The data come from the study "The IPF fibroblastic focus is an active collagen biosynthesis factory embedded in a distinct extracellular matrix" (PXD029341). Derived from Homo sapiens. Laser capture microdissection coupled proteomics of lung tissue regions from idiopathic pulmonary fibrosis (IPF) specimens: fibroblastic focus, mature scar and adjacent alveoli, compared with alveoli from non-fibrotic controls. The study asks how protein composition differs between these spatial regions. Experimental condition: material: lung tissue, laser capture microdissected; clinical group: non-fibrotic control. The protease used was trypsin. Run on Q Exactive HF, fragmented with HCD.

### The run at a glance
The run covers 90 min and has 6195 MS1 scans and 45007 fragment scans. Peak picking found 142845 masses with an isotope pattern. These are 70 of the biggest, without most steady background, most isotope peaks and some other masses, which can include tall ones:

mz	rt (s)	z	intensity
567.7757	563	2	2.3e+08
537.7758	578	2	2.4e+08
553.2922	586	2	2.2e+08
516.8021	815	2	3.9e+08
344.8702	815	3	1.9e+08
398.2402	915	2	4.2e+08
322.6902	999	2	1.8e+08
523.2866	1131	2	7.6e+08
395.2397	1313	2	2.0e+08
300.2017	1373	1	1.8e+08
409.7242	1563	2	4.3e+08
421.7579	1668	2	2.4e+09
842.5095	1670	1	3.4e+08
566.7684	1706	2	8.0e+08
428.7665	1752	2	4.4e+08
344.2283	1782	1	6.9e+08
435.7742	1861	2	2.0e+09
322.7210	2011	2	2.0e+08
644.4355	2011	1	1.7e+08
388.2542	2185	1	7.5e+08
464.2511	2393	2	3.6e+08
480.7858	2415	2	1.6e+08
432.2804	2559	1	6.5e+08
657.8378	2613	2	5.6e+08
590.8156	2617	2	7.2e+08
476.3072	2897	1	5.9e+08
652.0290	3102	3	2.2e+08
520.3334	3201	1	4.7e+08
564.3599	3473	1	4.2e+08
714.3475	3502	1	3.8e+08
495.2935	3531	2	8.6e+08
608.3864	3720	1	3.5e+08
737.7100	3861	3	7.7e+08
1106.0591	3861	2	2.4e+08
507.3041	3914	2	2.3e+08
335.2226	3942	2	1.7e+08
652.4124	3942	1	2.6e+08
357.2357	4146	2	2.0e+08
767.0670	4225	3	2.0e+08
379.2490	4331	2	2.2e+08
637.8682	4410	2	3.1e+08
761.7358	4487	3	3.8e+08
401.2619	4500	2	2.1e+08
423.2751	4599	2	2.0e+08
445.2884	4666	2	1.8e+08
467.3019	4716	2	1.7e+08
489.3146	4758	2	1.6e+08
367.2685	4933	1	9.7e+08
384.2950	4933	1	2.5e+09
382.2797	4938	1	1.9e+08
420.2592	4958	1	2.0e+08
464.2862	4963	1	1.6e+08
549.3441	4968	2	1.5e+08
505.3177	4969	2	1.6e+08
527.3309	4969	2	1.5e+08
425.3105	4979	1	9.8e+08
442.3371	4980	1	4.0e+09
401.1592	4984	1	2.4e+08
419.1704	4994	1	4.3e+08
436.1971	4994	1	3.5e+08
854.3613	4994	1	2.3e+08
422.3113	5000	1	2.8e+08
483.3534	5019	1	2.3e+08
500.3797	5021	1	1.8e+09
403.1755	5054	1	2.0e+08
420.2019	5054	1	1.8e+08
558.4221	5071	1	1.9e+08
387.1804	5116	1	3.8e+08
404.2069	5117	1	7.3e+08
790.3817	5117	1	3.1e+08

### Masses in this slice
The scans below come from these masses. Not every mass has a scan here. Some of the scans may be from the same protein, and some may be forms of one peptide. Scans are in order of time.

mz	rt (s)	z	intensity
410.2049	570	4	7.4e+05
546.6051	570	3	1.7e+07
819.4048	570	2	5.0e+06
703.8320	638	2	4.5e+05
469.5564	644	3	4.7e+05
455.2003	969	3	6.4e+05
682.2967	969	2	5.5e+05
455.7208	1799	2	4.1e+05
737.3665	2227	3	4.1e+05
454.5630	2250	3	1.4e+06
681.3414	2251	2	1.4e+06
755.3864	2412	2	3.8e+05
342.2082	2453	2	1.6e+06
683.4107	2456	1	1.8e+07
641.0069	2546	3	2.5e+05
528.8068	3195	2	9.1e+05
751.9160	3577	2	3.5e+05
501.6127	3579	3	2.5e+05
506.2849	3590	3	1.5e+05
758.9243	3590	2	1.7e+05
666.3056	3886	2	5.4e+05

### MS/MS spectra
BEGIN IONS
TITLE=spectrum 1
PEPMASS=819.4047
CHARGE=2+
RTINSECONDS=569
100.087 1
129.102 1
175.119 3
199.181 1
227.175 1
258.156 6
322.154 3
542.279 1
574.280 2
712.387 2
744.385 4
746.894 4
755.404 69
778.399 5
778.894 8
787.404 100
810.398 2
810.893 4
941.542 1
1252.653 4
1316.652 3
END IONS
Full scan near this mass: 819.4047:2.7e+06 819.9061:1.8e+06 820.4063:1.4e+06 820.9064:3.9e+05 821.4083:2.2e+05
Assignment: LLAEKEREM[Oxidation]AEM[Oxidation]R
Estimated probability: 90%
Fragment ions:
ion	m/z
y1	175.119
y2	322.154
b2	227.175
b11	1316.652
y2-CH4SO	258.156
b11-CH4SO	1252.653
a2	199.181
parent-CH4SO^2	787.404
parent-H2O^2	810.398
parent-NH3^2	810.893

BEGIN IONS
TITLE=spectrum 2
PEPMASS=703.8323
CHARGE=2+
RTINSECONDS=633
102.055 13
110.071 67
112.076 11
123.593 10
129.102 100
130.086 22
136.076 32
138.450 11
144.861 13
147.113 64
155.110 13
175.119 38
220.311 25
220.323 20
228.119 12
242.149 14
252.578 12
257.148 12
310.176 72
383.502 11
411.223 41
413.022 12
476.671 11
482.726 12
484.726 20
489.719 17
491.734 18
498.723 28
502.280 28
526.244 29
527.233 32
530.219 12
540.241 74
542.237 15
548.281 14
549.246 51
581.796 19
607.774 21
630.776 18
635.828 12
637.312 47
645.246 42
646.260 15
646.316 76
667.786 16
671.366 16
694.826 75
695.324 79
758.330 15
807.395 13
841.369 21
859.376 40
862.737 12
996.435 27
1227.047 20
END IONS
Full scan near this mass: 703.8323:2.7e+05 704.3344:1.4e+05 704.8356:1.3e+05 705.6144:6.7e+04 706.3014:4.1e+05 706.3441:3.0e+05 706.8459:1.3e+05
Assignment: DEREDITHTYK
Estimated probability: 99%
Fragment ions:
ion	m/z
y1	147.113
y2	310.176
y3	411.223
y4	548.281
y9^2	581.796
y10^2	646.316
b4	530.219
b5	645.246
b6	758.330
b7	859.376
b8	996.435
b8^2	498.723
b9^2	549.246
b10^2	630.776
y1-H2O	129.102
y1-NH3	130.086
y10-H2O^2	637.312
b7-H2O	841.369
b8-H2O^2	489.719
b9-H2O^2	540.241
parent-H2O^2	694.826
imm(E)	102.055
imm(H)	110.071
imm(Y)	136.076
parent-H2O^2+i	695.324

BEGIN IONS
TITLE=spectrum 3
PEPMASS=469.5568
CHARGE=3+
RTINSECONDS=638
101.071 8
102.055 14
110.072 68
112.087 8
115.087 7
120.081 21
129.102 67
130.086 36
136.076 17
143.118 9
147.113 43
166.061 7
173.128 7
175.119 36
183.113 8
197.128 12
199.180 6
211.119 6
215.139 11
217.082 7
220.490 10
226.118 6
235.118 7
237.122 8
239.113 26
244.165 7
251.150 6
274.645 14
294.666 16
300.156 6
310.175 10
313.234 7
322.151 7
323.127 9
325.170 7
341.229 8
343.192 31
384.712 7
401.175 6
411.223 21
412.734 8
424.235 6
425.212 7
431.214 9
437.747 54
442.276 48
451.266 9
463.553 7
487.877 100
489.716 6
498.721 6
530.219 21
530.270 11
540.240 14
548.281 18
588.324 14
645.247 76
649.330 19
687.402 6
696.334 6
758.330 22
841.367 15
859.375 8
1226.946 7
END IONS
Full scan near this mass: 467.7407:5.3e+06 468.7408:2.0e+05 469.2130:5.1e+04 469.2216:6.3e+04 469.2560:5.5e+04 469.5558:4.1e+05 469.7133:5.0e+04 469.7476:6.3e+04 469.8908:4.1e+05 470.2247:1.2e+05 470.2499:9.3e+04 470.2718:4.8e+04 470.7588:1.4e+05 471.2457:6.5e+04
The same neutral mass as scan 2, in a different charge state and at about the same time. The peaks in common include scan 2's b5, b6, b7, b8^2, y1, y2, y3 and y4.
Assignment: DEREDITHTYK
Estimated probability: 99%
Fragment ions:
ion	m/z
y1	147.113
y2	310.175
y3	411.223
y4	548.281
y4^2	274.645
y5	649.330
y5^2	325.170
y10^3	431.214
b3	401.175
b4	530.219
b5	645.247
b5^2	323.127
b6	758.330
b7	859.375
b8^2	498.721
y1-H2O	129.102
y1-NH3	130.086
y4-H2O	530.270
b7-H2O	841.367
b8-H2O^2	489.716
b9-H2O^2	540.240
a2	217.082
parent-H2O^3	463.553
internal IT-H2O	197.128
internal TH-CO	211.119
internal IT	215.139
internal TH	239.113
imm(E)	102.055
imm(H)	110.072
imm(R-NH3)	112.087
imm(Y)	136.076

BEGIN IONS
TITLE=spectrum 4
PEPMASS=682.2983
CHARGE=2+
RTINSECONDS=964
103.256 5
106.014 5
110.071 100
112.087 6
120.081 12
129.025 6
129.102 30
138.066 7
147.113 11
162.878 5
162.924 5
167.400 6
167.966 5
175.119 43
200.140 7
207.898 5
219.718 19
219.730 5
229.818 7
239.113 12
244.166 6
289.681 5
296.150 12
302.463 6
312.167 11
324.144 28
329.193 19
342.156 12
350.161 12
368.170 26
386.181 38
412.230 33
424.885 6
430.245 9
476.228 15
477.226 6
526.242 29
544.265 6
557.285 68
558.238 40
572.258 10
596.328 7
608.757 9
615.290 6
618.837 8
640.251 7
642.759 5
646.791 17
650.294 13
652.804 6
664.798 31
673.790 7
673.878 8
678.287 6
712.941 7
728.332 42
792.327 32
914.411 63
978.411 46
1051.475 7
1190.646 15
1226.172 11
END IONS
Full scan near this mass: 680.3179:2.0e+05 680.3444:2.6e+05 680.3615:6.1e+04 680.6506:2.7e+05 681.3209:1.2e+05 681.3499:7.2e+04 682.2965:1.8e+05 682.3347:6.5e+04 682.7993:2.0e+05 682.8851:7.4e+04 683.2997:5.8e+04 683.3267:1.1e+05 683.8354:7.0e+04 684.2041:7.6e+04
Assignment: FTHWNSDM[Oxidation]PGR
Estimated probability: 99%
Fragment ions:
ion	m/z
y1	175.119
y3	329.193
y4	476.228
y6	678.287
y7	792.327
y8	978.411
y9^2	558.238
y10^2	608.757
b3	386.181
b4	572.258
y3-NH3	312.167
y4-CH4SO	412.230
y7-CH4SO	728.332
y8-CH4SO	914.411
y9-CH4SO	1051.475
y9-CH4SO^2	526.242
b3-H2O	368.170
a4	544.265
parent-CH4SO^2	650.294
imm(H)	110.071
imm(R-NH3)	112.087
imm(F)	120.081

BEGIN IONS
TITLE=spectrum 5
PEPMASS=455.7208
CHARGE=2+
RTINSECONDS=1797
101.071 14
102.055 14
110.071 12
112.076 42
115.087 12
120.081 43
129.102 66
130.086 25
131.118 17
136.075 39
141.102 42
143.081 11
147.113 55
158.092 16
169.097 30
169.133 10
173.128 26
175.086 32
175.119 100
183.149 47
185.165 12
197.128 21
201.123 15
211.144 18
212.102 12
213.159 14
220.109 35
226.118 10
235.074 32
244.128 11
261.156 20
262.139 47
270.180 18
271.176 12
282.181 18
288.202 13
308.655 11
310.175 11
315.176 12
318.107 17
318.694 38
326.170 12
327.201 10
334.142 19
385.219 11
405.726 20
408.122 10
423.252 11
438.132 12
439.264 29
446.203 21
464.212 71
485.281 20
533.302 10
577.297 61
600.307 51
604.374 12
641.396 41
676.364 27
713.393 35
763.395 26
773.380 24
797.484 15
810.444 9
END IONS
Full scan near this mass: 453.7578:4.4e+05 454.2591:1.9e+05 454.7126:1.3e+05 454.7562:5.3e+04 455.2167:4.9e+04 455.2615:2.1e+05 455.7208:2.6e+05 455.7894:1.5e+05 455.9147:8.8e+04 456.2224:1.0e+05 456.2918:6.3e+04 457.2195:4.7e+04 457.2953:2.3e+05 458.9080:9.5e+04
Assignment: M[Oxidation]SVIW[Oxidation]DK
Estimated probability: 90%
Fragment ions:
ion	m/z
y1	147.113
y2	262.139
y3	464.212
y4	577.297
y5	676.364
y6	763.395
b2	235.074
b3	334.142
y1-H2O	129.102
y1-NH3	130.086
y2-H2O	244.128
y3-H2O	446.203

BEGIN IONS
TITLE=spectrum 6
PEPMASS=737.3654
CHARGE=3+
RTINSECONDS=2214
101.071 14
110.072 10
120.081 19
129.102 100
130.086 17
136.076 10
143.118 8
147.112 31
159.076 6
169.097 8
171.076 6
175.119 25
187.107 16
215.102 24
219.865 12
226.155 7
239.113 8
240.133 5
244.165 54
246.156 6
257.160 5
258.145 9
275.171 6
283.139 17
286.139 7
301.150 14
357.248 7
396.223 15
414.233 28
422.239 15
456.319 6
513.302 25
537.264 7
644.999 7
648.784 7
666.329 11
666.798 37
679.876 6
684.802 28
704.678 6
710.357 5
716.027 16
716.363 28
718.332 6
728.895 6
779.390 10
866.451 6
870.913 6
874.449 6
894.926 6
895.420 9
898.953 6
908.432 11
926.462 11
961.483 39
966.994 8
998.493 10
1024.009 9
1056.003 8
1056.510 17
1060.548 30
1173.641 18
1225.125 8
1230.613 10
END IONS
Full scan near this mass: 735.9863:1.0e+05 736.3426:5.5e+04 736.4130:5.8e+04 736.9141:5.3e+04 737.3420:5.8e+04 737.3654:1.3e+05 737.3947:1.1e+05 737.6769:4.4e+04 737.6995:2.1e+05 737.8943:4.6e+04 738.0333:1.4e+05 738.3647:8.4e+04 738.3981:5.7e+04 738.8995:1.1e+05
Assignment: VDAENRLQTM[Oxidation]KEELDFQK
Estimated probability: 99%
Fragment ions:
ion	m/z
y1	147.112
y2	275.171
y3	422.239
y4	537.264
y6	779.390
y7	908.432
y16^2	998.493
y17^2	1056.003
b2	215.102
b3	286.139
b8	926.462
b15^2	894.926
y1-H2O	129.102
y1-NH3	130.086
y2-H2O	257.160
y17-CH4SO^2	1024.009
a2	187.107
a3	258.145
parent-CH4SO^3	716.027
imm(Q)	101.071
imm(F)	120.081
parent-CH4SO^3+i	716.363
b15^2+i	895.420
y17^2+i	1056.510
Probable co-eluting peptide: DGKLVSESSDVLPK/2 at m/z 737.39, with y2 244.165, b3 301.150, y3 357.248, b4 414.233, y4 456.319, b5 513.302, y8 874.449, y9 961.483, y10 1060.548, y11 1173.641, b12 1230.613

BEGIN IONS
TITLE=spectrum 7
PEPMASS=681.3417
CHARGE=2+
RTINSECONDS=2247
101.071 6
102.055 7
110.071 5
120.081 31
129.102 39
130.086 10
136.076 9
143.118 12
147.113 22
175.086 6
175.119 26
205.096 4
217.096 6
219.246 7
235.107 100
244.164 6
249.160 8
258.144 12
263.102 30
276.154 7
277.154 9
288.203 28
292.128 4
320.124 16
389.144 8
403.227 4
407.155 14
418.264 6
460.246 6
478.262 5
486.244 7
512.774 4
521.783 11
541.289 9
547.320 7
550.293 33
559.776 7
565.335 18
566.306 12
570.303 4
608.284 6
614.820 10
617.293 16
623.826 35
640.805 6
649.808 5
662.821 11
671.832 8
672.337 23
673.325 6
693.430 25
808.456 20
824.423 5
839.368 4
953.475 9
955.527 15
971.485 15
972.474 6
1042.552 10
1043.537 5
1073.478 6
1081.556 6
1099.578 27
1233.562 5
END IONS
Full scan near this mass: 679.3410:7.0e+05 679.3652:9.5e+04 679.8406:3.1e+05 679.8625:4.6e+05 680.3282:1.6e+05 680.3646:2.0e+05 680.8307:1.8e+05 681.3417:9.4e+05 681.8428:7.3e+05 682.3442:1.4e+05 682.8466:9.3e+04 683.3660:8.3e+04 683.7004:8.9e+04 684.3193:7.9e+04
Assignment: DFGSFDKFK[Methyl]EK
Estimated probability: 90%
Fragment ions:
ion	m/z
y1	147.113
y2	276.154
y3	418.264
y4	565.335
y5	693.430
y6	808.456
y7	955.527
y7^2	478.262
y8	1042.552
y8^2	521.783
y9	1099.578
y9^2	550.293
y10^2	623.826
b2	263.102
b3	320.124
b4	407.155
b10^2	608.284
y1-H2O	129.102
y1-NH3	130.086
y2-H2O	258.144
y4-H2O	547.320
y8-H2O^2	512.774
y9-H2O^2	541.289
y10-H2O^2	614.820
b4-H2O	389.144
a2	235.107
a3	292.128
parent-H2O^2	672.337
internal FG	205.096
imm(E)	102.055
imm(F)	120.081

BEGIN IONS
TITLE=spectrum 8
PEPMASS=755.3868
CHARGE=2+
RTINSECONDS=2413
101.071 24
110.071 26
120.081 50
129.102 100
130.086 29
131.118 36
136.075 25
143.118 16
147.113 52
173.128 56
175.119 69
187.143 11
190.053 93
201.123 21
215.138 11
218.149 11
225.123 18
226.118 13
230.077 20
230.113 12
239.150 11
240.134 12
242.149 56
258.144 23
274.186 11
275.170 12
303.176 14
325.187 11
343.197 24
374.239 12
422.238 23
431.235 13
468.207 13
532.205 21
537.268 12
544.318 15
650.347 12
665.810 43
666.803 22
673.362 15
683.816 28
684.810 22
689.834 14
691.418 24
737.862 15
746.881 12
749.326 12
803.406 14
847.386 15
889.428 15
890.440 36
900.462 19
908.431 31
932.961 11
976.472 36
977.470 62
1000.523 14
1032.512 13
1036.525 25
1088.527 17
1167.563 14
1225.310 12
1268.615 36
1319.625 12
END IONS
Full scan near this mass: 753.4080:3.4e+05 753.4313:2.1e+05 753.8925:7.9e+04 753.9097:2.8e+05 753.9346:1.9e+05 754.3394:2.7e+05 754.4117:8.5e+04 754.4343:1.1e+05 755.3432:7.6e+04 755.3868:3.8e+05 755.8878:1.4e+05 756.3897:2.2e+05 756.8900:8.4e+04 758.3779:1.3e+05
Relative to scan 6, this peptide measures about 700.32 Da lighter. Shared peaks include scan 6's y1, y2, y3, y4 and y7.
Assignment: LQTMKEELDFQK
Estimated probability: 99%
Fragment ions:
ion	m/z
y1	147.113
y2	275.170
y3	422.238
y4	537.268
y5	650.347
y7	908.431
y8	1036.525
y9	1167.563
y10	1268.615
b2	242.149
b3	343.197
b9	1088.527
y1-H2O	129.102
y1-NH3	130.086
y2-NH3	258.144
y11-H2O^2	689.834
b2-NH3	225.123
b3-H2O	325.187
imm(Q)	101.071
imm(F)	120.081

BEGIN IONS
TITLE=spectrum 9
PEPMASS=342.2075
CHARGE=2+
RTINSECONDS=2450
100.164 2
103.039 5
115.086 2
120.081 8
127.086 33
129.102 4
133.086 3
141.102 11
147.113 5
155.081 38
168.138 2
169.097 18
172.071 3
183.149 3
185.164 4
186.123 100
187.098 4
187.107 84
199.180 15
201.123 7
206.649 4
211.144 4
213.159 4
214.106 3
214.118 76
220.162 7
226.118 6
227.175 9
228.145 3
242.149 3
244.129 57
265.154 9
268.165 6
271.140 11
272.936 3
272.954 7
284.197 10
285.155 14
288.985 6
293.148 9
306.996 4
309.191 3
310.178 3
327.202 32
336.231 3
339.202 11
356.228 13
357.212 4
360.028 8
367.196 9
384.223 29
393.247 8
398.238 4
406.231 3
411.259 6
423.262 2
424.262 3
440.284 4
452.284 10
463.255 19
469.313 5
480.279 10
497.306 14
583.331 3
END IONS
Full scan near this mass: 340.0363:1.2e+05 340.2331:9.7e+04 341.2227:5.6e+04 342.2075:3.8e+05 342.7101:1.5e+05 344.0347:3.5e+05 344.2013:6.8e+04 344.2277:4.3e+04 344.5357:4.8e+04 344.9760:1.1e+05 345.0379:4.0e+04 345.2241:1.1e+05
Assignment: NVIIGPA
Estimated probability: 95%
Fragment ions:
ion	m/z
y2	187.107
y3	244.129
y4	357.212
b2	214.118
b3	327.202
b4	440.284
b5	497.306
y2-H2O	169.097
y3-H2O	226.118
y4-H2O	339.202
b3-H2O	309.191
b3-NH3	310.178
b4-NH3	423.262
b5-NH3	480.279
a2	186.123
a5	469.313
internal GP-CO	127.086
internal GP	155.081
internal VI-CO	185.164
internal II-CO	199.180
internal VI	213.159
internal II	227.175
internal IGP	268.165
internal IIG	284.197

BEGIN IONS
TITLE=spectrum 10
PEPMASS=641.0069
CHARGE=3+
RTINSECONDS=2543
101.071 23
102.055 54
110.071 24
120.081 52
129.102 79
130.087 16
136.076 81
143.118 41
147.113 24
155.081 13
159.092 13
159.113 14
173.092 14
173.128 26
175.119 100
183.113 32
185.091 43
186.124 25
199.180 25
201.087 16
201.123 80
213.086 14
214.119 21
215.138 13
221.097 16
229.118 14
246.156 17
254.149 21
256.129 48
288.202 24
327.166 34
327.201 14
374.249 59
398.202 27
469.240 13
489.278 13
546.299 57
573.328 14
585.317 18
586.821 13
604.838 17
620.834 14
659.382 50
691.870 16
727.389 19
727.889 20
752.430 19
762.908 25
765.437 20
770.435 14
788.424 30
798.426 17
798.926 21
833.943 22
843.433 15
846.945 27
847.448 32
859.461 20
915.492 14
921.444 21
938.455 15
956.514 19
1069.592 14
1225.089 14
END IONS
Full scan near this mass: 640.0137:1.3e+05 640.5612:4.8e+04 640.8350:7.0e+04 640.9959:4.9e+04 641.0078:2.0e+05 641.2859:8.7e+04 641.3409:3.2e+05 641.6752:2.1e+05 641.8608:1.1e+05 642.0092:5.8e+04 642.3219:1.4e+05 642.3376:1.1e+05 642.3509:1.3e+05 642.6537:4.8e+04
Assignment: EVSGIK[Methyl]AAYEAELGDARK
Estimated probability: 80%
Also possible: another sequence or form, 20%
Fragment ions:
ion	m/z
y1	147.113
y3	374.249
y4	489.278
y5	546.299
y6	659.382
y7	788.424
y8	859.461
y16^2	846.945
b2	229.118
b8	770.435
y1-H2O	129.102
y1-NH3	130.087
b8-H2O	752.430
b9-H2O	915.492
a1	102.055
a2	201.123
imm(Y)	136.076
y16^2+i	847.448

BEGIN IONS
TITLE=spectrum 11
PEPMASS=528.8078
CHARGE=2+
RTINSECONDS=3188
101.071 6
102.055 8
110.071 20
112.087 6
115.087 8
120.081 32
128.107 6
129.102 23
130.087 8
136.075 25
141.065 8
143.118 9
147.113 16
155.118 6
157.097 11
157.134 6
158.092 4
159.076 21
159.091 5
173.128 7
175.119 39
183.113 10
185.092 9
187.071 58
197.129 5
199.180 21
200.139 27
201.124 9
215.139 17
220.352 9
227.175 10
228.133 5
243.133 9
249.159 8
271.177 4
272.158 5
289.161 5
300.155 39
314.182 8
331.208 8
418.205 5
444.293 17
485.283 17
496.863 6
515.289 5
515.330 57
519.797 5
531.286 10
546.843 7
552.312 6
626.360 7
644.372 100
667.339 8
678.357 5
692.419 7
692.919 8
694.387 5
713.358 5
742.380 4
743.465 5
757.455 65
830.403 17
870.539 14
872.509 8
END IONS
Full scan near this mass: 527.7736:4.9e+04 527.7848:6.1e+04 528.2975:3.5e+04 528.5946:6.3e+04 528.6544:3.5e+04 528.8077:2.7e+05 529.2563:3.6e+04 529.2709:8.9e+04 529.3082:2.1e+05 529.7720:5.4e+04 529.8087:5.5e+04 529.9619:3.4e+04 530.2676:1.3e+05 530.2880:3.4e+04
Assignment: GELLEAIK[Formyl]R
Estimated probability: 90%
Fragment ions:
ion	m/z
y1	175.119
y2	331.208
y3	444.293
y4	515.330
y5	644.372
y6	757.455
y7	870.539
b2	187.071
b3	300.155
y1-NH3	158.092
y2-NH3	314.182
y5-H2O	626.360
a2	159.076
a3	272.158
parent-H2O^2	519.797
internal LL-CO	199.180
internal EL-CO	215.139
internal LL	227.175
internal EL	243.133
imm(E)	102.055
imm(R-NH3)	112.087

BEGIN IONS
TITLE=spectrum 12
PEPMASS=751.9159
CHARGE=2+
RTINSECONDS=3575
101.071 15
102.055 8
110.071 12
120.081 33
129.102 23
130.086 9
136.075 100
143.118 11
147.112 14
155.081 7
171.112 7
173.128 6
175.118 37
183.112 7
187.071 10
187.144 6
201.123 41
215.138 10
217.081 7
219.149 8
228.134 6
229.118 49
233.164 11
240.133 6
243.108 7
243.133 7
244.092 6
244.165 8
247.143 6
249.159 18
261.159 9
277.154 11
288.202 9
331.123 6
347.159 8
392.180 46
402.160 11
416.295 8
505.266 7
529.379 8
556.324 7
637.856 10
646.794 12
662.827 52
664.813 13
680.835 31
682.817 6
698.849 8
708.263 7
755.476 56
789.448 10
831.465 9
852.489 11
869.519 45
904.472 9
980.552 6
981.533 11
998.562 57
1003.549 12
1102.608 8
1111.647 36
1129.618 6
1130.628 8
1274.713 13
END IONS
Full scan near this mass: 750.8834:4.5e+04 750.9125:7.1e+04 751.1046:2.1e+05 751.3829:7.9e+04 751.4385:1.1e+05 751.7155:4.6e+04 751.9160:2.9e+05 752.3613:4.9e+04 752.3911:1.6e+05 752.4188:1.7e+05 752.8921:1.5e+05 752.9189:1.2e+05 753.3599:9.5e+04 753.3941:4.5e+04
Assignment: DLYLENPEIKIR
Estimated probability: 99%
Fragment ions:
ion	m/z
y1	175.118
y2	288.202
y3	416.295
y4	529.379
y6	755.476
y7	869.519
y8	998.562
y9	1111.647
y9^2	556.324
y10	1274.713
y10^2	637.856
b2	229.118
b3	392.180
b4	505.266
y7-NH3	852.489
y8-H2O	980.552
y8-NH3	981.533
a2	201.123
internal LE-CO	215.138
internal LE	243.133
internal EN	244.092
internal LY-CO	249.159
internal LY	277.154
imm(E)	102.055
imm(Y)	136.075

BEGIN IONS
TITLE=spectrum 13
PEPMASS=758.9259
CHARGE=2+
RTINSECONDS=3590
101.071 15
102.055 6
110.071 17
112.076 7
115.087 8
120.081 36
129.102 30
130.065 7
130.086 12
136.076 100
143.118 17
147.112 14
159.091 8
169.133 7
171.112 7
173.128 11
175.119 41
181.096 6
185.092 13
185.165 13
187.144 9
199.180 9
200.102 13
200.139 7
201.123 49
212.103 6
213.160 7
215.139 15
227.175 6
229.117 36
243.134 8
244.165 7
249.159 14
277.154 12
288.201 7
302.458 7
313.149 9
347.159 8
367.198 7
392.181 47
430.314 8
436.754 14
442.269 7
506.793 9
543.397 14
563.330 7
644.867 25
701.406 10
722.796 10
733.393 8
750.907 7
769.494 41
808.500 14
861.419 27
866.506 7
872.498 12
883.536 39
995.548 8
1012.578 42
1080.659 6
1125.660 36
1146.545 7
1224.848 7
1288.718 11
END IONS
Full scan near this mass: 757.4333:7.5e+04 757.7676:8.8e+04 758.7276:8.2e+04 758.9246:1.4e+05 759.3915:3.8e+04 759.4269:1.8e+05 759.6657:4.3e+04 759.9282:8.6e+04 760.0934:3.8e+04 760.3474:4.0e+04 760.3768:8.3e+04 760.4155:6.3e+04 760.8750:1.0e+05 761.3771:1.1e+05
Compared with scan 12, this peptide measures about 14.02 Da heavier. Recurring here: scan 12's b2, b3, y1 and y2. Shifted by that mass: that scan's y3 to 430.314, y4 to 543.397, y6 to 769.494, y7 to 883.536, y8 to 1012.578.
Assignment: DLYLENPEIK[Methyl]IR
Estimated probability: 90%
Fragment ions:
ion	m/z
y1	175.119
y2	288.201
y3	430.314
y4	543.397
y6	769.494
y7	883.536
y7^2	442.269
y8	1012.578
y8^2	506.793
y9	1125.660
y9^2	563.330
y10	1288.718
y10^2	644.867
y11^2	701.406
b2	229.117
b3	392.181
y7-NH3	866.506
y8-NH3	995.548
a2	201.123
internal NP	212.103
internal LE-CO	215.139
internal LE	243.134
internal LY-CO	249.159
internal LY	277.154
imm(E)	102.055
imm(Y)	136.076

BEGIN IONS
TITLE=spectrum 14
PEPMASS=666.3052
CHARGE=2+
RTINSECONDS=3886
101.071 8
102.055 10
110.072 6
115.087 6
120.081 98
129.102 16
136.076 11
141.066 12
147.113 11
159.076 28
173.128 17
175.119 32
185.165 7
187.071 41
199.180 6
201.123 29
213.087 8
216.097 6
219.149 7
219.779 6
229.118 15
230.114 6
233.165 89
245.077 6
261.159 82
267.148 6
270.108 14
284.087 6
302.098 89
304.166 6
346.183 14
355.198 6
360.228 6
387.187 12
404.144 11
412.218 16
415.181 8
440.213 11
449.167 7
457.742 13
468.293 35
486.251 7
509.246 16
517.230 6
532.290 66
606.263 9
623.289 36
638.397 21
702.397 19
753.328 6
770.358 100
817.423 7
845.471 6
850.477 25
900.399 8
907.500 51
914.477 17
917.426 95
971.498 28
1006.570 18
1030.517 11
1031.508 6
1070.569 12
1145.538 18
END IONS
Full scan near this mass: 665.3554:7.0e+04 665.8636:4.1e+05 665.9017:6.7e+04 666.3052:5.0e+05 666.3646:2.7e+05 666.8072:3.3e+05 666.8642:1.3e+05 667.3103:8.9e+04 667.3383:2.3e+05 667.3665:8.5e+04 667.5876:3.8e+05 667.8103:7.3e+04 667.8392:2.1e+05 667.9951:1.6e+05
Assignment: GEDLFFNYGNR
Estimated probability: 99%
Fragment ions:
ion	m/z
y1	175.119
y3	346.183
y4	509.246
y5	623.289
y6	770.358
y7	917.426
y8	1030.517
y9	1145.538
b2	187.071
b3	302.098
b4	415.181
y5-NH3	606.263
y6-NH3	753.328
y7-NH3	900.399
b3-H2O	284.087
a2	159.076
a4	387.187
internal DL-CO	201.123
internal DL	229.118
internal ED	245.077
imm(E)	102.055
imm(F)	120.081
imm(Y)	136.076
Probable co-eluting peptide: FLVGPDGIPIM[Oxidation]R/2 at m/z 665.86, with b2 261.159, b3 360.228, y4 532.290, y6 702.397, y7 817.423, y8 914.477, y9 971.498, y10 1070.569

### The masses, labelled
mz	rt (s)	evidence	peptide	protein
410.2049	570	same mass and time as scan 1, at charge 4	LLAEKEREM[Oxidation]AEM[Oxidation]R	LMNA
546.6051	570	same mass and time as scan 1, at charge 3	LLAEKEREM[Oxidation]AEM[Oxidation]R	LMNA
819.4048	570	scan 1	LLAEKEREM[Oxidation]AEM[Oxidation]R	LMNA
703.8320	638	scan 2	DEREDITHTYK	TGM2
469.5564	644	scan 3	DEREDITHTYK	TGM2
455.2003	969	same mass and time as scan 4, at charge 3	FTHWNSDM[Oxidation]PGR	MRC1
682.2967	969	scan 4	FTHWNSDM[Oxidation]PGR	MRC1
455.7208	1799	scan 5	M[Oxidation]SVIW[Oxidation]DK	DPYSL2 (or a close relative)
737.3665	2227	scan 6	VDAENRLQTM[Oxidation]KEELDFQK	LMNA
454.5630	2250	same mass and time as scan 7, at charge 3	DFGSFDKFK[Methyl]EK	SOD2
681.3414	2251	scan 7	DFGSFDKFK[Methyl]EK	SOD2
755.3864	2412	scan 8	LQTMKEELDFQK	LMNA
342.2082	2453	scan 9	NVIIGPA	TGM2
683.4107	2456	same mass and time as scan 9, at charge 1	NVIIGPA	TGM2
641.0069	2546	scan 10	EVSGIK[Methyl]AAYEAELGDARK (uncertain)	LMNA, if the peptide is right
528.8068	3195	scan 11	GELLEAIK[Formyl]R	SOD2
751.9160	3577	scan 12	DLYLENPEIKIR	TGM2
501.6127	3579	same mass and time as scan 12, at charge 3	DLYLENPEIKIR	TGM2
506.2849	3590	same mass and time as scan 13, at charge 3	DLYLENPEIK[Methyl]IR	TGM2
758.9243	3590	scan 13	DLYLENPEIK[Methyl]IR	TGM2
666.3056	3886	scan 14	GEDLFFNYGNR	MRC1

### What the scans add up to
- Scans 1, 6 and 8: 3 peptides of Prelamin-A/C (LMNA, P02545). These scans cover residues 191-208 and 337-349 of its 664 residues. Scan 10 may belong here too.
- Scans 2, 3, 9, 12 and 13: 3 peptides of Protein-glutamine gamma-glutamyltransferase 2 (TGM2, P21980). These scans cover residues 434-444, 581-592 and 681-687 of its 687 residues.
- Scans 4 and 14: 2 peptides of Macrophage mannose receptor 1 (MRC1, P22897). These scans cover residues 112-122 and 586-596 of its 1456 residues.
- Scans 7 and 11: 2 peptides of Superoxide dismutase [Mn], mitochondrial (SOD2, P04179). These scans cover residues 115-134 of its 222 residues.